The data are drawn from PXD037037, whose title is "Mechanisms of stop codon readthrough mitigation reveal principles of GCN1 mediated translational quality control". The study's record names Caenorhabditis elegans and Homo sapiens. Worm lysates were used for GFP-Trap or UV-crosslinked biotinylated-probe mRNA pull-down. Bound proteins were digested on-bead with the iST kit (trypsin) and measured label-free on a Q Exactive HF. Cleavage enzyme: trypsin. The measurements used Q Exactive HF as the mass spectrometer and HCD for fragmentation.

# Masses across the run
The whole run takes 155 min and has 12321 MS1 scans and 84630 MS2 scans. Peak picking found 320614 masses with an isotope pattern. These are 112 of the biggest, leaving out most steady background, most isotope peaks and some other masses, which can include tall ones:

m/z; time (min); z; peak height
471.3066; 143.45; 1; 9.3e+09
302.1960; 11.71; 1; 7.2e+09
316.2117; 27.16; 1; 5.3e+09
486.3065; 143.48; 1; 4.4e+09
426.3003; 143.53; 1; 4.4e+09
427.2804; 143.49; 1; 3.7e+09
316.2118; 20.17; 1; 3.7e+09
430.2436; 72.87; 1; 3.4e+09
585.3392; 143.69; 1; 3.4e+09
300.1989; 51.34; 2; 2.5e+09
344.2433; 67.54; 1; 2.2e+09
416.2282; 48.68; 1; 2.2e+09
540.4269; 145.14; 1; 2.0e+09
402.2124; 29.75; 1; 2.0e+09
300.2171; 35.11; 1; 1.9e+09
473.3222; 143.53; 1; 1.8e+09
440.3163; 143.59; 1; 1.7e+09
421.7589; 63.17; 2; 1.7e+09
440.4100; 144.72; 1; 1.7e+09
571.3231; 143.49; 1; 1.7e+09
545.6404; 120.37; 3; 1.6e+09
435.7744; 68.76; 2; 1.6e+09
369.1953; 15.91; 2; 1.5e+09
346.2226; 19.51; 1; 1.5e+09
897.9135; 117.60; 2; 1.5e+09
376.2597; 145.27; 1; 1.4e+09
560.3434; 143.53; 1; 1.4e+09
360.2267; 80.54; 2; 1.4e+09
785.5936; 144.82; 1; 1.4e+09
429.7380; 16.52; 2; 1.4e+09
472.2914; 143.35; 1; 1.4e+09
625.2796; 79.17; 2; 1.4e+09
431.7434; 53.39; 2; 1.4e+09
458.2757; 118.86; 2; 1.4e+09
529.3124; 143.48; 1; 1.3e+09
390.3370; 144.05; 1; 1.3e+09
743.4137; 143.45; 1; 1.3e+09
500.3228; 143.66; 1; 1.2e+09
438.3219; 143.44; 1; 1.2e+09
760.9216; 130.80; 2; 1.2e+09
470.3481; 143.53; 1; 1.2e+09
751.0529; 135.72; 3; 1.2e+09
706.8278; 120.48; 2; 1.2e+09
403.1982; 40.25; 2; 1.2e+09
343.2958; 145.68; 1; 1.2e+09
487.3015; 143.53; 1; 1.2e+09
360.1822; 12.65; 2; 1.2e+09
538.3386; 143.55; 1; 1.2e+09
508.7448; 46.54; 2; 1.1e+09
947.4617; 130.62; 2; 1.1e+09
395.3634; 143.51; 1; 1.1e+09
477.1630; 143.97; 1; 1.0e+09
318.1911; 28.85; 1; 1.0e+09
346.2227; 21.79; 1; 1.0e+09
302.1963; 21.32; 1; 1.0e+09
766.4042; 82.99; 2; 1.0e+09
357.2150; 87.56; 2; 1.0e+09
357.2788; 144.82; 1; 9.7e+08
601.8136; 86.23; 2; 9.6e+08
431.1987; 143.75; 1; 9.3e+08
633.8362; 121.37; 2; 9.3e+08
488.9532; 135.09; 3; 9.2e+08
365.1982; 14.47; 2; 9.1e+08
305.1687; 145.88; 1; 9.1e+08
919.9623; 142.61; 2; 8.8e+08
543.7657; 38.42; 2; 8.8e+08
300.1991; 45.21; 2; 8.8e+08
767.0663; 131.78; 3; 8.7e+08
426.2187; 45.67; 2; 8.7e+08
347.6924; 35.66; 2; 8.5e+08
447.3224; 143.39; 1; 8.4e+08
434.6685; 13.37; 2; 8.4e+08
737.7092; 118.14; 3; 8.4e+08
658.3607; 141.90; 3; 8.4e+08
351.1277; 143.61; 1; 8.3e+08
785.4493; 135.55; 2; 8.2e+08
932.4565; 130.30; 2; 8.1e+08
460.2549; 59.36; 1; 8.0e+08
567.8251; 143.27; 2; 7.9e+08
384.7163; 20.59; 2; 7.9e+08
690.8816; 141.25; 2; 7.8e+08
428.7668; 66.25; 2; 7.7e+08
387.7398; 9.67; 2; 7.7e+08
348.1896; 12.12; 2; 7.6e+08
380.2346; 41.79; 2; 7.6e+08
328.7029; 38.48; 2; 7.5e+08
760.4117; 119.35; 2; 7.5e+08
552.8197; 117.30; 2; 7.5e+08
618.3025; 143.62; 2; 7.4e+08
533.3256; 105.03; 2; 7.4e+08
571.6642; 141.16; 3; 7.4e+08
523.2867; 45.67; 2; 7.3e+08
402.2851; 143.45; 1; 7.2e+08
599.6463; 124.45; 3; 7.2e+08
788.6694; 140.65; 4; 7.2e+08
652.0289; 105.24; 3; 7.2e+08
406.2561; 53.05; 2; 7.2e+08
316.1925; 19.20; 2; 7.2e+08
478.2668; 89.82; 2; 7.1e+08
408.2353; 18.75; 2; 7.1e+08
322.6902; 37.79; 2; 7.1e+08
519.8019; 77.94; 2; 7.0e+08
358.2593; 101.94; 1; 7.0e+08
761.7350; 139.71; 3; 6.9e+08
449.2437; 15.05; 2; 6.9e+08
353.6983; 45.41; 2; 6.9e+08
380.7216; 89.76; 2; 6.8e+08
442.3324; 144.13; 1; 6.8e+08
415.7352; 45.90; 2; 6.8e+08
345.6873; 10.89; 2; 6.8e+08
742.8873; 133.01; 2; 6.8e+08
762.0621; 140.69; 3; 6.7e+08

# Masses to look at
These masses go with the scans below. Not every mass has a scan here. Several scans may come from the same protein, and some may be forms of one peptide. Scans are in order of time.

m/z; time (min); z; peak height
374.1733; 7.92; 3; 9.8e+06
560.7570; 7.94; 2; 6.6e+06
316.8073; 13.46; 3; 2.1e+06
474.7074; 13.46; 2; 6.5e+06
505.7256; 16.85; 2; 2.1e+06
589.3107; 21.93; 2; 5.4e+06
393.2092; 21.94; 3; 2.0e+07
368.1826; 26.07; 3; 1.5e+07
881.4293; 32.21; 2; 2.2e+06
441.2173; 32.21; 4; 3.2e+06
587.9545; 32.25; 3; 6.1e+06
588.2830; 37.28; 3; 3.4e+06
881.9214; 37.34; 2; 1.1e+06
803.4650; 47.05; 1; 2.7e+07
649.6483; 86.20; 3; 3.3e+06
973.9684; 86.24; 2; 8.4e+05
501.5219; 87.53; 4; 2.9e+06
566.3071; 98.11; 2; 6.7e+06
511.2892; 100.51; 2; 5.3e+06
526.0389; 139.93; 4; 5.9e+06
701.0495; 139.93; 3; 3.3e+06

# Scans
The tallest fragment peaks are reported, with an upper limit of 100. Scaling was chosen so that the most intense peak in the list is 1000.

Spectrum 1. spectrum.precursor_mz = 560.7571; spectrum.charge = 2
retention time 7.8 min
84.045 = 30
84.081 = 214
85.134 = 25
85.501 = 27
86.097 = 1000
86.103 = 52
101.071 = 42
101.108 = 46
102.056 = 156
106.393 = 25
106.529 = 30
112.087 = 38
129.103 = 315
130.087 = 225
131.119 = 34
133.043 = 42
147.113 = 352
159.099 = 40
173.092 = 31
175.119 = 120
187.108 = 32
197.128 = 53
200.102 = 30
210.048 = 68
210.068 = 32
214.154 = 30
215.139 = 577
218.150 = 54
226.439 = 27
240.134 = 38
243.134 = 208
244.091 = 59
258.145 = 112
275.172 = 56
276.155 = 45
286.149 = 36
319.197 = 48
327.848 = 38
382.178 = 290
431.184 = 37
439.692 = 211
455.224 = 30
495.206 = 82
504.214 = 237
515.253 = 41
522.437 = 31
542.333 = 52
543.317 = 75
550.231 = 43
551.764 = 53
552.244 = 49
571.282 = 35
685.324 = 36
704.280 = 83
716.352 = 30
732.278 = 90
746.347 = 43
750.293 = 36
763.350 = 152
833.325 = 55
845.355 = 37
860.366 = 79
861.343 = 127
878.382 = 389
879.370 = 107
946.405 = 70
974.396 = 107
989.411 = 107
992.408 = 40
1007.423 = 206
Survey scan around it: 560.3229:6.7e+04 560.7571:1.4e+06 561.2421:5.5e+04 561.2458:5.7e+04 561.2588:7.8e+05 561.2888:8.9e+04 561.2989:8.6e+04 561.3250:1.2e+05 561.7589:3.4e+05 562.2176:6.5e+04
Peptide: LEDGRNC(+57.02)EK
Probability correct: 99%
Runners-up: nothing close
Source protein: Asparagine synthetase [glutamine-hydrolyzing] (asns-2, Q21463)
Ion assignments:
- 84.045: E-H2O immonium
- 84.081: K-NH3 immonium
- 86.097: L/I immonium
- 101.108: K immonium
- 102.056: E immonium
- 112.087: R-NH3 immonium
- 129.103: y1-H2O
- 130.087: y1-NH3
- 133.043: C(cam) immonium
- 147.113: y1
- 215.139: a2
- 243.134: b2
- 258.145: y2-H2O
- 276.155: y2
- 382.178: y6²⁺
- 431.184: internal-RNC(+57.02)
- 439.692: y7²⁺
- 495.206: y8-H2O²⁺
- 504.214: y8²⁺
- 550.231: y4
- 552.244: p-NH3²⁺
- 571.282: b5
- 685.324: b6
- 763.350: y6
- 845.355: b7
- 860.366: y7-H2O
- 861.343: y7-NH3
- 878.382: y7
- 946.405: a8
- 974.396: b8
- 989.411: y8-H2O
- 1007.423: y8

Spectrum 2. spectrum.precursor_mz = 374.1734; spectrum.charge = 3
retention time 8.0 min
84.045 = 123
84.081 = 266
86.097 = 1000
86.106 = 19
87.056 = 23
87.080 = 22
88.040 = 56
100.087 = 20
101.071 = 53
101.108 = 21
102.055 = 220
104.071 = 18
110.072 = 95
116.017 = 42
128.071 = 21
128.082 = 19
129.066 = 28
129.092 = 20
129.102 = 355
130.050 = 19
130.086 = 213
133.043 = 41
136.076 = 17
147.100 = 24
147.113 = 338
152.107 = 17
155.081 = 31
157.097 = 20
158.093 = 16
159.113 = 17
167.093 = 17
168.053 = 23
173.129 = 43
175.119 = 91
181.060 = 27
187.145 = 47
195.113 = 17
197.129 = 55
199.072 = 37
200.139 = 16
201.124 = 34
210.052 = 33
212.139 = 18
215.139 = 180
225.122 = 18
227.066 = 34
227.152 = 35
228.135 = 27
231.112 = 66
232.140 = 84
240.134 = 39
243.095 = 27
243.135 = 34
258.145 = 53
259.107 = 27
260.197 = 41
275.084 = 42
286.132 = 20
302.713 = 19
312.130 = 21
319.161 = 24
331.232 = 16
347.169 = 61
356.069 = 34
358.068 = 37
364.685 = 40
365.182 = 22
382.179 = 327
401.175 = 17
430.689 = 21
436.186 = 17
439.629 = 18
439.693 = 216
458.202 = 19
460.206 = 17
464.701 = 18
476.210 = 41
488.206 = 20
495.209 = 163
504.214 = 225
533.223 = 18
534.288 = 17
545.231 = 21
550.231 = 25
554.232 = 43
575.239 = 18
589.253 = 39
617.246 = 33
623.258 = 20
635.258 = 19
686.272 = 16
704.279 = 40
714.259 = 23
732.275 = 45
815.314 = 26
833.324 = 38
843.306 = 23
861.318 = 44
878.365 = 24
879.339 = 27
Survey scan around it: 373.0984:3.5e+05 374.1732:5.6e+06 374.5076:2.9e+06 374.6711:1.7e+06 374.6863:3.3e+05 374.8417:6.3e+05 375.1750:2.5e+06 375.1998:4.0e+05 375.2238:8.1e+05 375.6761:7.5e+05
Same neutral mass as scan 1, at another charge and at about the same time. The peaks in common include that scan's b2, y1, y4, y6²⁺, y7²⁺ and y8²⁺.
Peptide: LEDGRNC(+57.02)EK
Probability correct: 99%
Runners-up: nothing close
Source protein: Asparagine synthetase [glutamine-hydrolyzing] (asns-2, Q21463)
Ion assignments:
- 84.045: E-H2O immonium
- 84.081: K-NH3 immonium
- 86.097: L/I immonium
- 87.056: N immonium
- 88.040: D immonium
- 101.108: K immonium
- 102.055: E immonium
- 129.102: y1-H2O
- 130.086: y1-NH3
- 133.043: C(cam) immonium
- 147.113: y1
- 215.139: a2
- 225.122: b2-H2O
- 243.135: b2
- 258.145: y2-H2O
- 382.179: y6²⁺
- 430.689: y7-H2O²⁺
- 436.186: y3
- 439.693: y7²⁺
- 458.202: internal-EDGR
- 488.206: internal-GRNC(+57.02)
- 495.209: y8-H2O²⁺
- 504.214: y8²⁺
- 550.231: y4

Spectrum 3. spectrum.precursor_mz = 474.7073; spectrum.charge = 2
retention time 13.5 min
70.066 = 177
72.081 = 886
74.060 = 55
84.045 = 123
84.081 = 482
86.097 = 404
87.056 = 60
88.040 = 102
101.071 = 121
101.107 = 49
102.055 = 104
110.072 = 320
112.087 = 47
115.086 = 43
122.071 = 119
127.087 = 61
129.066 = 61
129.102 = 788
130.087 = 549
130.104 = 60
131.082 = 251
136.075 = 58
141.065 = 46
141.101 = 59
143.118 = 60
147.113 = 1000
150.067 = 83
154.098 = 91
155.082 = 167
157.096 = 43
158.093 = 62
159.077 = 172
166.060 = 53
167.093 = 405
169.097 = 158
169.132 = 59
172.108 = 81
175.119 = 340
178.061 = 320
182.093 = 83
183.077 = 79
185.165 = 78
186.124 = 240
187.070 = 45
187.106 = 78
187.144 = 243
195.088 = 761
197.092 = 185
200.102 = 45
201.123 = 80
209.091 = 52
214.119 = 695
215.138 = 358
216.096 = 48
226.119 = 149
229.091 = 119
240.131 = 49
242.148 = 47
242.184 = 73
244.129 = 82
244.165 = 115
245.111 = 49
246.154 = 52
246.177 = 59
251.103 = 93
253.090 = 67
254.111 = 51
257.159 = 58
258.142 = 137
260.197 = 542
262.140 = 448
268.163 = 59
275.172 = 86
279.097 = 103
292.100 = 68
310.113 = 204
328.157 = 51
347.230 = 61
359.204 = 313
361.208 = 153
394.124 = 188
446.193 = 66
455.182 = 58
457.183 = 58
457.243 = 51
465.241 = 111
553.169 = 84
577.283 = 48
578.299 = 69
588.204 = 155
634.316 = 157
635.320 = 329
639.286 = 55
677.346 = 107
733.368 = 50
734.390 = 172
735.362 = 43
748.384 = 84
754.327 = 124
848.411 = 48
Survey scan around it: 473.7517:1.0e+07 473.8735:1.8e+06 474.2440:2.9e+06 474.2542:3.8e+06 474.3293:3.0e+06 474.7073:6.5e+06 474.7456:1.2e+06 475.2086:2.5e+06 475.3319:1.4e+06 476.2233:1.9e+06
Peptide: GHDYDVDK
Probability correct: 99%
Runners-up: nothing close
Source protein: Phosphatidylserine decarboxylase proenzyme, mitochondrial (psd-1, Q10949)
Ion assignments:
- 72.081: V immonium
- 84.081: K-NH3 immonium
- 88.040: D immonium
- 101.107: K immonium
- 110.072: H immonium
- 129.102: y1-H2O
- 130.087: y1-NH3
- 130.104: y1-H2O 13C
- 136.075: Y immonium
- 147.113: y1
- 167.093: a2
- 195.088: b2
- 244.129: y2-H2O
- 245.111: y2-NH3
- 262.140: y2
- 292.100: b3-H2O
- 310.113: b3
- 361.208: y3
- 394.124: internal-DYD
- 446.193: y7²⁺
- 588.204: b5
- 754.327: y6

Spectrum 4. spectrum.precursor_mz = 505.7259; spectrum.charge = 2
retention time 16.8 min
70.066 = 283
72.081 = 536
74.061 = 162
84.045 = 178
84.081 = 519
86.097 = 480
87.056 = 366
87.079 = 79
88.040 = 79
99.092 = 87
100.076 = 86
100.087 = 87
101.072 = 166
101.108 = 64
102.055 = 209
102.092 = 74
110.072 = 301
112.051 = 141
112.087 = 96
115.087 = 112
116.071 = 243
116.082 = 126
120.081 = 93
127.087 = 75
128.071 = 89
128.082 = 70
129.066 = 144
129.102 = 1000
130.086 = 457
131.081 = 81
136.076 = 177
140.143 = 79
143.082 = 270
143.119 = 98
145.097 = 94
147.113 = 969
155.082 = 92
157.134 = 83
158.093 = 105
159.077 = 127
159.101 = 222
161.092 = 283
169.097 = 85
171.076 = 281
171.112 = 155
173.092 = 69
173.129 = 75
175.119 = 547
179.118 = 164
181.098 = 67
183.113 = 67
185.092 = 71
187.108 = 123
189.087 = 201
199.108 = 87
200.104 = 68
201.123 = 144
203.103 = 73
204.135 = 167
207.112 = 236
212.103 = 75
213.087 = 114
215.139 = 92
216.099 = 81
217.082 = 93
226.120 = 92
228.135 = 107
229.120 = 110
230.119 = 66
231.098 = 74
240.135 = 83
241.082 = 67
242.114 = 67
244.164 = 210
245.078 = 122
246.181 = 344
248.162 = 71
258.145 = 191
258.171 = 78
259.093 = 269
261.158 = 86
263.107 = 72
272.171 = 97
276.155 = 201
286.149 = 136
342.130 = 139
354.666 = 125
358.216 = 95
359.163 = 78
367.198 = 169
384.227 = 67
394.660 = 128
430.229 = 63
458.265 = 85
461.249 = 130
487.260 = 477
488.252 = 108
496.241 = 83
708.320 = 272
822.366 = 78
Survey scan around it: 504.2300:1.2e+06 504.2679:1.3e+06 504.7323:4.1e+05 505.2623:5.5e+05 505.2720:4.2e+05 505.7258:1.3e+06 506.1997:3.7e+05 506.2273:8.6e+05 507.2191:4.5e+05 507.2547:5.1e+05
Peptide: STNPDEYGK
Probability correct: 99%
Runners-up: nothing close
Source protein: Nidogen (nid-1, Q93791)
Ion assignments:
- 70.066: P immonium
- 74.061: T immonium
- 84.045: E-H2O immonium
- 84.081: K-NH3 immonium
- 87.056: N immonium
- 88.040: D immonium
- 101.108: K immonium
- 102.055: E immonium
- 129.102: y1-H2O
- 130.086: y1-NH3
- 136.076: Y immonium
- 147.113: y1
- 161.092: a2
- 171.076: b2-H2O
- 187.108: y2-NH3
- 189.087: b2
- 204.135: y2
- 342.130: internal-PDE
- 354.666: y6²⁺
- 367.198: y3
- 496.241: y4
- 708.320: y6
- 822.366: y7

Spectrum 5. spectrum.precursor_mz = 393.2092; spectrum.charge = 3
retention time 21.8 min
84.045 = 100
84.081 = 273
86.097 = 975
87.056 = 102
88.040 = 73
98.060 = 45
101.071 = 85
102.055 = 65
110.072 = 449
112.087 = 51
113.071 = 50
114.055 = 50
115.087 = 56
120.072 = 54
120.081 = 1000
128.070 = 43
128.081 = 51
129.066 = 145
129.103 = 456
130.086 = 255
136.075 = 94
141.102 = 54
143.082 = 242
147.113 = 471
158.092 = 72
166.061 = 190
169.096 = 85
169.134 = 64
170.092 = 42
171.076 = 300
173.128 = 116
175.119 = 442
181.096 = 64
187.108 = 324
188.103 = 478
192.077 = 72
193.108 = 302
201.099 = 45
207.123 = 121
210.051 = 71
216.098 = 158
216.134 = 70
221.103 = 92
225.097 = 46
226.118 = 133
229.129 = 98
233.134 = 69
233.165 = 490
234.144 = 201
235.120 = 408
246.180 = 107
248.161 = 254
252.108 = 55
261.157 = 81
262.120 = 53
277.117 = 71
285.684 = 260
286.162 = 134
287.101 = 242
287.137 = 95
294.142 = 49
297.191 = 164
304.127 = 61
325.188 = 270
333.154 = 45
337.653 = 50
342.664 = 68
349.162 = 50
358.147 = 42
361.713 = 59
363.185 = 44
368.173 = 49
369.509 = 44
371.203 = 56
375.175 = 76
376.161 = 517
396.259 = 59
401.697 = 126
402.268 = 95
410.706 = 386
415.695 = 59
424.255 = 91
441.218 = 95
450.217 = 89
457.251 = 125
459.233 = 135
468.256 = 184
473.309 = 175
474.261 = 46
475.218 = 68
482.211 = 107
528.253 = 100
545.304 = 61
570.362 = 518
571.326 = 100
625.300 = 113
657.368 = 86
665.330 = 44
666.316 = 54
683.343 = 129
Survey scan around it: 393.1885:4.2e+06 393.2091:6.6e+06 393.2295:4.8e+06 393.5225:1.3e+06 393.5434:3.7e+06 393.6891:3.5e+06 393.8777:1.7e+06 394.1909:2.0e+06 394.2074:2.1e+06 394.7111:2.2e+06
Peptide: LFPHNTPHSK
Probability correct: 99%
Runners-up: nothing close
Source protein: Asparagine synthetase [glutamine-hydrolyzing] (asns-2, Q21463)
Ion assignments:
- 84.081: K-NH3 immonium
- 86.097: L/I immonium
- 87.056: N immonium
- 110.072: H immonium
- 120.081: F immonium
- 129.103: y1-H2O
- 130.086: y1-NH3
- 147.113: y1
- 216.134: y2-H2O
- 226.118: y4-NH3²⁺
- 233.165: a2
- 234.144: y2
- 261.157: b2
- 349.162: internal-PHN
- 371.203: y3
- 401.697: y7-H2O²⁺
- 410.706: y7²⁺
- 459.233: y8²⁺
- 468.256: y4
- 665.330: y6-H2O
- 666.316: y6-NH3
- 683.343: y6

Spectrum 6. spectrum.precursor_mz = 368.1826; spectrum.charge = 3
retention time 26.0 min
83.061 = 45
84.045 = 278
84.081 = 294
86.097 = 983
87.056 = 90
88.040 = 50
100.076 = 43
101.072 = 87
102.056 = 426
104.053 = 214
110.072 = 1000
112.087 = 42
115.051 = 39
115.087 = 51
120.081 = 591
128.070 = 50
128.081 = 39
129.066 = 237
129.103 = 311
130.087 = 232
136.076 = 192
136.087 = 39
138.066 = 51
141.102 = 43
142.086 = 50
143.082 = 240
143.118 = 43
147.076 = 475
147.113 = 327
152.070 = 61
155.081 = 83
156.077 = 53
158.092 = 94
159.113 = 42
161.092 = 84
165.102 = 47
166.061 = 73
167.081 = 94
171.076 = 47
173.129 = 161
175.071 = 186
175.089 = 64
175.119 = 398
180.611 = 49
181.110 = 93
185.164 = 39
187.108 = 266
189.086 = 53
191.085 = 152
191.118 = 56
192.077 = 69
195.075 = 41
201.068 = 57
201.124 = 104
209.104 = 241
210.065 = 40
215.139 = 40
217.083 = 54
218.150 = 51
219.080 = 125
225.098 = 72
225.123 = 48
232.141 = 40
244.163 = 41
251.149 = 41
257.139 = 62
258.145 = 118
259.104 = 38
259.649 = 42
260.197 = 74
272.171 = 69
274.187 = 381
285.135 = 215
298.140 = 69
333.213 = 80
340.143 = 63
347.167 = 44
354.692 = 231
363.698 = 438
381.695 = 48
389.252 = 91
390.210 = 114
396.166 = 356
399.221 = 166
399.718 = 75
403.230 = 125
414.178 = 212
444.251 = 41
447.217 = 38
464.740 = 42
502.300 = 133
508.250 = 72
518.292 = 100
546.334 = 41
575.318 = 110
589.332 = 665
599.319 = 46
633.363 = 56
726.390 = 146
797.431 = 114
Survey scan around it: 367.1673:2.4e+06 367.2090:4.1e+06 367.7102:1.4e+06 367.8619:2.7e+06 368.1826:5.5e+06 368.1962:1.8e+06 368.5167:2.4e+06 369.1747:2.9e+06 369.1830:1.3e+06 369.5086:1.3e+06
Peptide: SSMAHSVEVR
Probability correct: 99%
Runners-up: nothing close
Source protein: Asparagine synthetase [glutamine-hydrolyzing] (asns-2, Q21463)
Ion assignments:
- 84.045: E-H2O immonium
- 102.056: E immonium
- 104.053: M immonium
- 110.072: H immonium
- 112.087: R-NH3 immonium
- 147.076: a2
- 158.092: y1-NH3
- 175.071: b2
- 175.119: y1
- 274.187: y2
- 340.143: internal-MAH
- 354.692: y6-H2O²⁺
- 363.698: y6²⁺
- 390.210: y7-H2O²⁺
- 399.221: y7²⁺
- 403.230: y3
- 464.740: y8²⁺
- 502.300: y4
- 508.250: y9²⁺
- 589.332: y5
- 726.390: y6
- 797.431: y7

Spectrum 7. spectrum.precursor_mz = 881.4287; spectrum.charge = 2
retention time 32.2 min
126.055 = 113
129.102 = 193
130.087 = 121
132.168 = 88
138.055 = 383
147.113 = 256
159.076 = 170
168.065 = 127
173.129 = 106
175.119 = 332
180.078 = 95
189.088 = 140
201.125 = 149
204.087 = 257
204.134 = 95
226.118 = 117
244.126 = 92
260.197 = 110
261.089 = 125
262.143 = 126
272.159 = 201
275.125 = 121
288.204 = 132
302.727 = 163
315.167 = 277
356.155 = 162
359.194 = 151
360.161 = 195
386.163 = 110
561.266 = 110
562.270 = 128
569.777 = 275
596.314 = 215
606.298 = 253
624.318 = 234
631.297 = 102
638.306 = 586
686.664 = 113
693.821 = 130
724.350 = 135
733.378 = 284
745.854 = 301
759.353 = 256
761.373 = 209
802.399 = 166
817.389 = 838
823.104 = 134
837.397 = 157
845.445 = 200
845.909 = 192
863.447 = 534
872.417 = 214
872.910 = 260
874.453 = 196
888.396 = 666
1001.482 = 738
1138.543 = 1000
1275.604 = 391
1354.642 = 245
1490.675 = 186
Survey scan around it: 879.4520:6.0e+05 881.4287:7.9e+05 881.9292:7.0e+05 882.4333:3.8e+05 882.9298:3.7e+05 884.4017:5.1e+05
Peptide: SAISQHHIEQC(+57.02)RPQA
Probability correct: 99%
Runners-up: nothing close
Source protein: Asparagine synthetase [glutamine-hydrolyzing] (asns-2, Q21463)
Ion assignments:
- 159.076: b2
- 173.129: internal-IS-CO
- 201.125: internal-IS
- 226.118: internal-PQ
- 272.159: b3
- 275.125: internal-HH
- 315.167: y3
- 359.194: b4
- 561.266: y9-NH3²⁺
- 569.777: y9²⁺
- 596.314: a6
- 606.298: b6-H2O
- 624.318: b6
- 631.297: y5
- 638.306: y10²⁺
- 693.821: y11-NH3²⁺
- 724.350: b12²⁺
- 733.378: a7
- 745.854: y12²⁺
- 759.353: y6
- 761.373: b7
- 802.399: y13²⁺
- 872.417: p-H2O²⁺
- 872.910: p-NH3²⁺
- 874.453: b8
- 888.396: y7
- 1001.482: y8
- 1138.543: y9
- 1275.604: y10
- 1490.675: y12

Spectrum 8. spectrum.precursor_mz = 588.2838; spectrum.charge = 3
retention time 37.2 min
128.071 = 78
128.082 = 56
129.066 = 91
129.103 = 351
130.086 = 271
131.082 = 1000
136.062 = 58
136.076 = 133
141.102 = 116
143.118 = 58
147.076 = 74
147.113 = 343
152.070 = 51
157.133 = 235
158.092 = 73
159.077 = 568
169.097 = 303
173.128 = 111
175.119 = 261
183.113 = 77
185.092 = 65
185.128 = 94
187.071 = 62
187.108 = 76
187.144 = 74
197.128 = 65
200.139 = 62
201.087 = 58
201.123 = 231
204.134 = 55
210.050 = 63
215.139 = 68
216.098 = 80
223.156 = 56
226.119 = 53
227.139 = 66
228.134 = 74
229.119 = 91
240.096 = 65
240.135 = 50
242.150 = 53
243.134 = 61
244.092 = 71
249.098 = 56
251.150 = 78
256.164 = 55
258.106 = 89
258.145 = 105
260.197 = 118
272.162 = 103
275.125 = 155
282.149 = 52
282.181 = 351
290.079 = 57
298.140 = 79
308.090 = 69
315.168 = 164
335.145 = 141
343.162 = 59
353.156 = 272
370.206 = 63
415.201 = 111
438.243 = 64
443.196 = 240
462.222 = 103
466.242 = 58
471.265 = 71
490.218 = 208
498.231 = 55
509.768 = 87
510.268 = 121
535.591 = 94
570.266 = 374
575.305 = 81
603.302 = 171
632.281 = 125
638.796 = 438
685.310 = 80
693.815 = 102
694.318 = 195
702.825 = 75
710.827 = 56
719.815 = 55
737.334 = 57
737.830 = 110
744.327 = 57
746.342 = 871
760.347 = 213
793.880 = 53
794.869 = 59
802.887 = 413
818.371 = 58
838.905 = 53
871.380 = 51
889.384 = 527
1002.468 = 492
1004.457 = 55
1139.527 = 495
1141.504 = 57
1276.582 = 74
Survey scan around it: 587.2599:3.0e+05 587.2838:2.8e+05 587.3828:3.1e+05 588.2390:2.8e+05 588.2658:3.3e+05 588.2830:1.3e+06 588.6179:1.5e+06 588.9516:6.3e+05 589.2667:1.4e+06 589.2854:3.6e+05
Compared with scan 7, the neutral mass is about 0.99 Da heavier. The peaks in common include scan 7's b2 and b3. Moved by the same mass: scan 7's y5 to 632.281, y6 to 760.347, y7 to 889.384, y8 to 1002.468, y9 to 1139.527.
Peptide: SAISQHHIEQC(+57.02)RPQ(+0.98)A
Probability correct: 60%
Runners-up: SAISQHHIEQ(+0.98)C(+57.02)RPQA [30%]
Localization is not certain.
Source protein: Asparagine synthetase [glutamine-hydrolyzing] (asns-2, Q21463)
Ion assignments for the first candidate:
- 131.082: a2
- 157.133: internal-AI-CO
- 159.077: b2
- 173.128: internal-IS-CO
- 183.113: internal-IS-H2O
- 185.128: internal-AI
- 201.087: y2-H2O
- 201.123: internal-IS
- 215.139: internal-IE-CO
- 216.098: internal-SQ
- 223.156: internal-HI-CO
- 243.134: internal-IE
- 251.150: internal-HI
- 272.162: b3
- 275.125: internal-HH
- 298.140: y3-H2O
- 335.145: internal-SQH-H2O
- 353.156: internal-SQH
- 466.242: internal-ISQH
- 490.218: internal-SQHH
- 535.591: y13³⁺
- 570.266: y9²⁺
- 632.281: y5
- 638.796: y10²⁺
- 693.815: y11-H2O²⁺
- 694.318: y11-NH3²⁺
- 702.825: y11²⁺
- 737.334: y12-H2O²⁺
- 737.830: y12-NH3²⁺
- 746.342: y12²⁺
- 760.347: y6
- 793.880: y13-H2O²⁺
- 802.887: y13²⁺
- 871.380: y7-H2O
- 889.384: y7
- 1002.468: y8
- 1139.527: y9
- 1276.582: y10

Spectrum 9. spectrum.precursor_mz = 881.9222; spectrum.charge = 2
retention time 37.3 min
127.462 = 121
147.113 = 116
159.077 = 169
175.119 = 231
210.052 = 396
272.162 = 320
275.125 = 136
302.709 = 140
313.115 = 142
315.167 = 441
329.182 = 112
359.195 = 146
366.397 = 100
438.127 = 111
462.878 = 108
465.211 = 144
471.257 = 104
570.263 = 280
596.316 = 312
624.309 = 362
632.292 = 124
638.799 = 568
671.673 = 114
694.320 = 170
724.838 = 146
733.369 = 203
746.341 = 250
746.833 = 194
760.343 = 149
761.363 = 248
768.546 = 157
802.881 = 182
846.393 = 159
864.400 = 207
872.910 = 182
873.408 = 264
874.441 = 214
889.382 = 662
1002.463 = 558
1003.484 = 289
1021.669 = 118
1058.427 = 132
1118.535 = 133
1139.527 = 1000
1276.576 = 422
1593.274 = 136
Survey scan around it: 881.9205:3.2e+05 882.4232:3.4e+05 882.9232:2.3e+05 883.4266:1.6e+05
Compared with scan 7, this peptide measures about 0.99 Da heavier. Shared peaks include that scan's b2, b3, b4, b6, b7, b8 and y3. Shifted by that mass, divided by the ion's charge: scan 7's b12²⁺ to 724.838, y6 to 760.343, y7 to 889.382, y8 to 1002.463, y9 to 1139.527.
Peptide: SAISQHHIEQ(+0.98)C(+57.02)RPQA
Probability correct: 80%
Runners-up: SAISQHHIEQC(+57.02)RPQ(+0.98)A [5%]
Localization is not certain.
Source protein: Asparagine synthetase [glutamine-hydrolyzing] (asns-2, Q21463)
Ion assignments for the first candidate:
- 159.077: b2
- 272.162: b3
- 275.125: internal-HH
- 315.167: y3
- 329.182: internal-ISQ
- 359.195: b4
- 570.263: y9²⁺
- 596.316: a6
- 624.309: b6
- 638.799: y10²⁺
- 694.320: y11-NH3²⁺
- 724.838: b12²⁺
- 733.369: a7
- 746.341: y12²⁺
- 760.343: y6
- 761.363: b7
- 802.881: y13²⁺
- 872.910: p-H2O²⁺
- 873.408: p-NH3²⁺
- 874.441: b8
- 889.382: y7
- 1002.463: y8
- 1003.484: b9
- 1139.527: y9
- 1276.576: y10

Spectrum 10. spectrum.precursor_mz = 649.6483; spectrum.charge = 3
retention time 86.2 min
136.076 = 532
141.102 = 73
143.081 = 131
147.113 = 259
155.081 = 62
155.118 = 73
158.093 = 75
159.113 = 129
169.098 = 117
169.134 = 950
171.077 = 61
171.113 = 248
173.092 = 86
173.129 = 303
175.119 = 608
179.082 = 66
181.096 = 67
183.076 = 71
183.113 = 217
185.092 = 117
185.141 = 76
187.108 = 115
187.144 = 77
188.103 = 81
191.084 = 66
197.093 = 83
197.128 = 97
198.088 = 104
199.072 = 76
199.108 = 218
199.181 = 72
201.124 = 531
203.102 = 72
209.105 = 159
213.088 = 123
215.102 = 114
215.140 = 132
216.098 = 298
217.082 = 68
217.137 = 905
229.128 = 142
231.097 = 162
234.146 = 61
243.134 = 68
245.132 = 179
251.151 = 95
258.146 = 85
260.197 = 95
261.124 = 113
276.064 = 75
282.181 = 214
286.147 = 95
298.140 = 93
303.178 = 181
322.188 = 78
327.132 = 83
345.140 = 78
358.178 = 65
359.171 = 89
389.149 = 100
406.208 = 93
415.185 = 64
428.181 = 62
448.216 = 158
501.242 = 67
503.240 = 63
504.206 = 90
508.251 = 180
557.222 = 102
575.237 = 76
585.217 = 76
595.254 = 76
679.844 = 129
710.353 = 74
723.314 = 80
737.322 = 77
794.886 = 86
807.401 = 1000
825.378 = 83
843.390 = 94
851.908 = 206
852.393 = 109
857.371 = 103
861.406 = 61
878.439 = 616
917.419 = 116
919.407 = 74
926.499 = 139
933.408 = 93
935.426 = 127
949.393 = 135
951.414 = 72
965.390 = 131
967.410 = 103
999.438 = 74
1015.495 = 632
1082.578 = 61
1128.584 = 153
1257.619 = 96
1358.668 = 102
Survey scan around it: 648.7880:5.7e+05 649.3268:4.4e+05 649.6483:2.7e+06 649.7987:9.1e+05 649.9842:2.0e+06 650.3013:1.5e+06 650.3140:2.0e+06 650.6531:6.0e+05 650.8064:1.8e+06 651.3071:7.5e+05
Peptide: IMNTETEIHAPYVSGER
Probability correct: 99%
Runners-up: nothing close
Source protein: Phosphatidylserine decarboxylase proenzyme, mitochondrial (psd-1, Q10949)
Ion assignments:
- 136.076: Y immonium
- 141.102: internal-AP-CO
- 158.093: y1-NH3
- 159.113: internal-VS-CO
- 169.098: internal-AP
- 175.119: y1
- 181.096: y3²⁺
- 187.108: internal-VS
- 203.102: internal-TE-CO
- 209.105: internal-HA
- 213.088: internal-TE-H2O
- 215.140: internal-EI-CO
- 216.098: y4-NH3²⁺
- 217.137: a2
- 231.097: internal-TE
- 243.134: internal-EI
- 245.132: b2
- 251.151: internal-IH
- 261.124: internal-PY
- 286.147: y2-H2O
- 322.188: internal-IHA
- 327.132: internal-NTE-H2O
- 345.140: internal-NTE
- 359.171: b3
- 448.216: y4
- 508.251: y9²⁺
- 679.844: y12²⁺
- 710.353: y6
- 794.886: y14²⁺
- 807.401: y7
- 843.390: y15-NH3²⁺
- 851.908: y15²⁺
- 861.406: y8-NH3
- 878.439: y8
- 917.419: y16²⁺
- 1015.495: y9
- 1128.584: y10
- 1257.619: y11
- 1358.668: y12

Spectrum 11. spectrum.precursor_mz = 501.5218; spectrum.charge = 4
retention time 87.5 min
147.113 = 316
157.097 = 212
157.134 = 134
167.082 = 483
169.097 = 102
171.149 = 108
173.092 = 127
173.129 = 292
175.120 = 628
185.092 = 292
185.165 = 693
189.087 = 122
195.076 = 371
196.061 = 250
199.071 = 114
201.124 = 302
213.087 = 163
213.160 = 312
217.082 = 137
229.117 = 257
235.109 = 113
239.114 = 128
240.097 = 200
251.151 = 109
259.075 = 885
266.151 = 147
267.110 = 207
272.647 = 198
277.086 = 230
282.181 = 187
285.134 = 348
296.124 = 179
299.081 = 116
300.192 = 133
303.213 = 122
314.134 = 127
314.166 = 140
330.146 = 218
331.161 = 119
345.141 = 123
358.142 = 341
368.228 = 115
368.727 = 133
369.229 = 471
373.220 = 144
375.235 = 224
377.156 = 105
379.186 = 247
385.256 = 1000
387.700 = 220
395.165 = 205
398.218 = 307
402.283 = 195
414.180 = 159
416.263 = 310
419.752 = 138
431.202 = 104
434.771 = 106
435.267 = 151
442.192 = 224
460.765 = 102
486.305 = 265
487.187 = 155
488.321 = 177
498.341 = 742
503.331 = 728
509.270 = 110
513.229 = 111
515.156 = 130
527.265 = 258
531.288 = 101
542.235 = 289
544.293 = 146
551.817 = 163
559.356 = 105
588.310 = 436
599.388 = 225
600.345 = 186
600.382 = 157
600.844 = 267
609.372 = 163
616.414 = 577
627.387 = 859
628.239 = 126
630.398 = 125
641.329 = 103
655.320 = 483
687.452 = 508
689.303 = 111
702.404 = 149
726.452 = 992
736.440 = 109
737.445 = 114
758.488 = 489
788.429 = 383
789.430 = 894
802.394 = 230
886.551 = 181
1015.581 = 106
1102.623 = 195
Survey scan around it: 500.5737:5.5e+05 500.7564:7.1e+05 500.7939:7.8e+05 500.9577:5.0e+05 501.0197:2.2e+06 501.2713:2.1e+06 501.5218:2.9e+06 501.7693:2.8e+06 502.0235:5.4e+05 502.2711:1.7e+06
Peptide: IFHEQFPSEQAALTVRK at M+2
Probability correct: 99%
Runners-up: nothing close
Source protein: Asparagine synthetase [glutamine-hydrolyzing] (asns-2, Q21463)
Ion assignments:
- 147.113: y1
- 296.124: internal-PSE-H2O
- 303.213: y2
- 314.134: internal-PSE
- 345.141: internal-SEQ
- 377.156: internal-HEQ-H2O
- 385.256: y3-NH3
- 395.165: internal-HEQ
- 398.218: b3
- 402.283: y3
- 414.180: internal-FHE
- 434.771: y8-H2O²⁺
- 435.267: y8-NH3²⁺
- 442.192: internal-PSEQ
- 486.305: y4-NH3
- 503.331: y4
- 513.229: internal-PSEQA
- 527.265: b4
- 542.235: internal-FHEQ
- 551.817: y10²⁺
- 599.388: y5-NH3
- 600.345: y11²⁺
- 600.844: y11²⁺ 13C
- 616.414: y5
- 655.320: b5
- 687.452: y6
- 758.488: y7
- 802.394: b6
- 886.551: y8
- 1015.581: y9
- 1102.623: y10

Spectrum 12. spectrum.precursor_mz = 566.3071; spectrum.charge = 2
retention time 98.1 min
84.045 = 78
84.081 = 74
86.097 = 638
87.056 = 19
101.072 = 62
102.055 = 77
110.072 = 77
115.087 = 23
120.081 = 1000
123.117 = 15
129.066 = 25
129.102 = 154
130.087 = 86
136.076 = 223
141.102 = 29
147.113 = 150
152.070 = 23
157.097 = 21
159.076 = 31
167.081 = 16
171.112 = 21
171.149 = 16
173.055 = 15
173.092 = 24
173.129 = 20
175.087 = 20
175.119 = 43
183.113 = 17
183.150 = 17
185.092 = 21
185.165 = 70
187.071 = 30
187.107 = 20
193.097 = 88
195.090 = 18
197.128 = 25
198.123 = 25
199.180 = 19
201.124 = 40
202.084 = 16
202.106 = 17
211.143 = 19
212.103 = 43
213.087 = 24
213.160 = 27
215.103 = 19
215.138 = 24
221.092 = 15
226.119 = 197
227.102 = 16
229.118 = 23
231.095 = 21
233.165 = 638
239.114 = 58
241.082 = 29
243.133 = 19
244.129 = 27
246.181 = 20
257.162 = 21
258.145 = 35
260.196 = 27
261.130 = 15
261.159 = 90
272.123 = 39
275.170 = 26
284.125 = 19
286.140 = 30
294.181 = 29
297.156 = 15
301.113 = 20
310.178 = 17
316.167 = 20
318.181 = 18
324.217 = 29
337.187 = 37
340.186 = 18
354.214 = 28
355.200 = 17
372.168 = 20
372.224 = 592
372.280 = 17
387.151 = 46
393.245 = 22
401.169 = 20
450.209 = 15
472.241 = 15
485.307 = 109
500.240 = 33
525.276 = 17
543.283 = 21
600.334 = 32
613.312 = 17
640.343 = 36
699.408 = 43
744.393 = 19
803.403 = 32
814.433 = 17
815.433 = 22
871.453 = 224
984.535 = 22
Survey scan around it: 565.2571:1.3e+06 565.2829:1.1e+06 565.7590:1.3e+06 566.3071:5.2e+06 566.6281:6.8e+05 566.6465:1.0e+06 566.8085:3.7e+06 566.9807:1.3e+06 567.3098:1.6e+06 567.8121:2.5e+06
Peptide: FLGDVDLPQK
Probability correct: 99%
Runners-up: nothing close
Source protein: Phosphatidylserine decarboxylase proenzyme, mitochondrial (psd-1, Q10949)
Ion assignments:
- 84.045: Q-NH3 immonium
- 84.081: K-NH3 immonium
- 86.097: L/I immonium
- 101.072: Q immonium
- 120.081: F immonium
- 129.102: y1-H2O
- 130.087: y1-NH3
- 147.113: y1
- 171.112: internal-LG
- 173.055: internal-GD
- 183.150: internal-LP-CO
- 187.107: internal-DV-CO
- 198.123: internal-PQ-CO
- 201.124: internal-DL-CO
- 211.143: internal-LP
- 215.103: internal-DV
- 226.119: internal-PQ
- 229.118: internal-DL
- 233.165: a2
- 257.162: y2-H2O
- 258.145: y2-NH3
- 261.159: b2
- 272.123: internal-GDV
- 275.170: y2
- 286.140: internal-LGD
- 318.181: b3
- 354.214: y3-H2O
- 355.200: y3-NH3
- 372.224: y3
- 387.151: internal-GDVD
- 485.307: y4
- 600.334: y5
- 699.408: y6
- 814.433: y7
- 871.453: y8
- 984.535: y9

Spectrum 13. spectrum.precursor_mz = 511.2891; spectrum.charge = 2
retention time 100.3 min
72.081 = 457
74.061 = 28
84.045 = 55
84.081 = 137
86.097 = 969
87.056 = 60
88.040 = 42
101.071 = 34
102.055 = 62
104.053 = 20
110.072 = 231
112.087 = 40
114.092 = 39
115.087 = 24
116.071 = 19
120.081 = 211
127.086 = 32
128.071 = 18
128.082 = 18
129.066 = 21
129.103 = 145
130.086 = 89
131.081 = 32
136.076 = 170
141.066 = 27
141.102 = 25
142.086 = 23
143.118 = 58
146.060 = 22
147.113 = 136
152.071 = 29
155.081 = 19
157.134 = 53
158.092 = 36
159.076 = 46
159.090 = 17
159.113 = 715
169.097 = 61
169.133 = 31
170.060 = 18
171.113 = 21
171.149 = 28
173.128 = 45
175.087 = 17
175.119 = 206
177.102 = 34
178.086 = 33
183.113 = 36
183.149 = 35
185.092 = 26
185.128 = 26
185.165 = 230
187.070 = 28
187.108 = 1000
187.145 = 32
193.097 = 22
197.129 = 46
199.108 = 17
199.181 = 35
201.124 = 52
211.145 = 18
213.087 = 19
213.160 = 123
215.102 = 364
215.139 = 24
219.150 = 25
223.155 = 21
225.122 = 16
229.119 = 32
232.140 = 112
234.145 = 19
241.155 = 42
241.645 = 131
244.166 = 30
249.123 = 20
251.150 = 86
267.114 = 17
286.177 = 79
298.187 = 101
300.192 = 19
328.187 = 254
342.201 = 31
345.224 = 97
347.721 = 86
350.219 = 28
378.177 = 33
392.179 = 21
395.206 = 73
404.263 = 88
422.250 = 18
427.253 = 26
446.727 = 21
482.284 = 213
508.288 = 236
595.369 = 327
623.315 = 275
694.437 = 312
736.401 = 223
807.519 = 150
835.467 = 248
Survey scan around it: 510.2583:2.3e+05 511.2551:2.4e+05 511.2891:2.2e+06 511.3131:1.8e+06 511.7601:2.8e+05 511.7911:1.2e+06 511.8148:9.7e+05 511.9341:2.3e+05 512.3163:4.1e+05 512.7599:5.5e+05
Peptide: SVVLDLYGR
Probability correct: 99%
Runners-up: nothing close
Source protein: Nidogen (nid-1, Q93791)
Ion assignments:
- 72.081: V immonium
- 86.097: L/I immonium
- 88.040: D immonium
- 112.087: R-NH3 immonium
- 136.076: Y immonium
- 158.092: y1-NH3
- 159.113: a2
- 169.097: b2-H2O
- 175.119: y1
- 185.165: internal-VL-CO
- 187.108: b2
- 201.124: internal-LD-CO
- 213.160: internal-VL
- 229.119: internal-LD
- 232.140: y2
- 286.177: b3
- 342.201: internal-LDL
- 378.177: y3-NH3
- 392.179: internal-DLY
- 395.206: y3
- 508.288: y4
- 623.315: y5
- 736.401: y6
- 835.467: y7
Probably co-isolated: DVIVLHLGR (2+, m/z 511.31): b2 215.102, b3 328.187, y3 345.224, b4 427.253, y4 482.284, y5 595.369, y6 694.437, y7 807.519

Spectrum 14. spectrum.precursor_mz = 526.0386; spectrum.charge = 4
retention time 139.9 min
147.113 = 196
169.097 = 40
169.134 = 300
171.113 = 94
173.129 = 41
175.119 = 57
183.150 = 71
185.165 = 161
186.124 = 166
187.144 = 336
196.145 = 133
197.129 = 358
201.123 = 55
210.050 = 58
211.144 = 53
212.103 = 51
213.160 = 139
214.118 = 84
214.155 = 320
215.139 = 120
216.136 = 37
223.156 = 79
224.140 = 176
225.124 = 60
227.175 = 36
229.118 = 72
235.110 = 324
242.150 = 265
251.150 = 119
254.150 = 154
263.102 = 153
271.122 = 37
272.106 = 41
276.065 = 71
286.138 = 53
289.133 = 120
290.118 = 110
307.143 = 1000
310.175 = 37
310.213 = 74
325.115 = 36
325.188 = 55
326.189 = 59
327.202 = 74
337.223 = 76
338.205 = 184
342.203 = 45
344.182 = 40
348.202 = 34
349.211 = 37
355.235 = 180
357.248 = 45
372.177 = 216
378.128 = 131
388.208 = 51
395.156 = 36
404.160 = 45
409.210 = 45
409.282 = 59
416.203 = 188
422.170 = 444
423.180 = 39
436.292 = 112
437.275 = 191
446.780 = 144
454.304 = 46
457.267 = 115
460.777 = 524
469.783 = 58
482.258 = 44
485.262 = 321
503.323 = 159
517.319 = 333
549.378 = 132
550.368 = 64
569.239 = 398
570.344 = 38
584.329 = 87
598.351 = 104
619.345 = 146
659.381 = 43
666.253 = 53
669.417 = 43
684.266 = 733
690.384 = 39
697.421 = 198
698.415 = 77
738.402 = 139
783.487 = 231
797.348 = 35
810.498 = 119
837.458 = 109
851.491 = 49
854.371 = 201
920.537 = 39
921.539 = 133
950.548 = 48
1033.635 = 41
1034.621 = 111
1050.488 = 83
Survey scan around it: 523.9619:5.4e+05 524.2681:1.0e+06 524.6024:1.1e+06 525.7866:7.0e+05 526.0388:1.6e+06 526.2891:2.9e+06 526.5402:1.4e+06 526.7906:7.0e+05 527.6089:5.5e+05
Peptide: QLIVIPHHIPVGIDFDC(+57.02)K
Probability correct: 99%
Runners-up: nothing close
Source protein: Nidogen (nid-1, Q93791)
Ion assignments:
- 147.113: y1
- 169.134: internal-PV-CO
- 171.113: internal-GI
- 183.150: internal-IP-CO
- 185.165: internal-IV-CO
- 197.129: internal-PV
- 201.123: internal-ID-CO
- 211.144: internal-IP
- 213.160: internal-IV
- 214.155: a2
- 223.156: internal-HI-CO
- 224.140: b2-H2O
- 225.124: b2-NH3
- 227.175: internal-LI
- 229.118: internal-ID
- 242.150: b2
- 251.150: internal-HI
- 254.150: internal-PVG
- 263.102: internal-DF
- 276.065: internal-DC(+57.02)
- 286.138: internal-GID
- 289.133: y2-H2O
- 290.118: y2-NH3
- 307.143: y2
- 310.213: internal-VIP
- 337.223: b3-H2O
- 338.205: b3-NH3
- 348.202: internal-IPH
- 355.235: b3
- 372.177: internal-PHH
- 378.128: internal-DFD
- 388.208: internal-HHI
- 404.160: y3-H2O
- 422.170: y3
- 436.292: b4-H2O
- 437.275: b4-NH3
- 454.304: b4
- 460.777: b8-H2O²⁺
- 469.783: b8²⁺
- 482.258: internal-PVGID
- 485.262: internal-IPHH
- 517.319: b9-H2O²⁺
- 549.378: b5-H2O
- 569.239: y4
- 666.253: y5-H2O
- 684.266: y5
- 783.487: b7-H2O
- 797.348: y6
- 854.371: y7
- 921.539: b8-NH3
- 1033.635: b9-H2O
- 1034.621: b9-NH3
- 1050.488: y9

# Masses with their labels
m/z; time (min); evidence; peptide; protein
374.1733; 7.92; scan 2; LEDGRNC(+57.02)EK; asns-2
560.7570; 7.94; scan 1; LEDGRNC(+57.02)EK; asns-2
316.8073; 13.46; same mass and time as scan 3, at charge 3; GHDYDVDK; psd-1
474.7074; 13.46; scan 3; GHDYDVDK; psd-1
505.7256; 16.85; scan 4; STNPDEYGK; nid-1
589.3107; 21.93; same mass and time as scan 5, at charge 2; LFPHNTPHSK; asns-2
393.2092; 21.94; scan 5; LFPHNTPHSK; asns-2
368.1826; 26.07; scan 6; SSMAHSVEVR; asns-2
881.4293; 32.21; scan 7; SAISQHHIEQC(+57.02)RPQA; asns-2
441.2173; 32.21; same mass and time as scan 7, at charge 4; SAISQHHIEQC(+57.02)RPQA; asns-2
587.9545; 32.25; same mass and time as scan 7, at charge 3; SAISQHHIEQC(+57.02)RPQA; asns-2
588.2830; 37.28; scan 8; SAISQHHIEQC(+57.02)RPQ(+0.98)A (site uncertain); asns-2
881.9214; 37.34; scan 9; SAISQHHIEQ(+0.98)C(+57.02)RPQA (site uncertain); asns-2
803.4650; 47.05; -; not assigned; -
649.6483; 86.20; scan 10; IMNTETEIHAPYVSGER; psd-1
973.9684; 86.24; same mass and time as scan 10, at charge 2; IMNTETEIHAPYVSGER; psd-1
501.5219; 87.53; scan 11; IFHEQFPSEQAALTVRK at M+2; asns-2
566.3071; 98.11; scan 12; FLGDVDLPQK; psd-1
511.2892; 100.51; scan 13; SVVLDLYGR; nid-1
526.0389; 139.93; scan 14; QLIVIPHHIPVGIDFDC(+57.02)K; nid-1
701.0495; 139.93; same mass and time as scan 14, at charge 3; QLIVIPHHIPVGIDFDC(+57.02)K; nid-1

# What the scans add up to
- Scans 1, 2, 5, 6, 7, 8, 9 and 11: 5 peptides of Asparagine synthetase [glutamine-hydrolyzing] (asns-2, Q21463). These scans cover residues 385-394, 419-427, 485-494, 502-518 and 553-567 of its 567 residues.
- Scans 3, 10 and 12: 3 peptides of Phosphatidylserine decarboxylase proenzyme, mitochondrial (psd-1, Q10949). These scans cover residues 200-217 and 320-336 of its 377 residues.
- Scans 4, 13 and 14: 3 peptides of Nidogen (nid-1, Q93791). These scans cover residues 1301-1327 and 1407-1415 of its 1584 residues.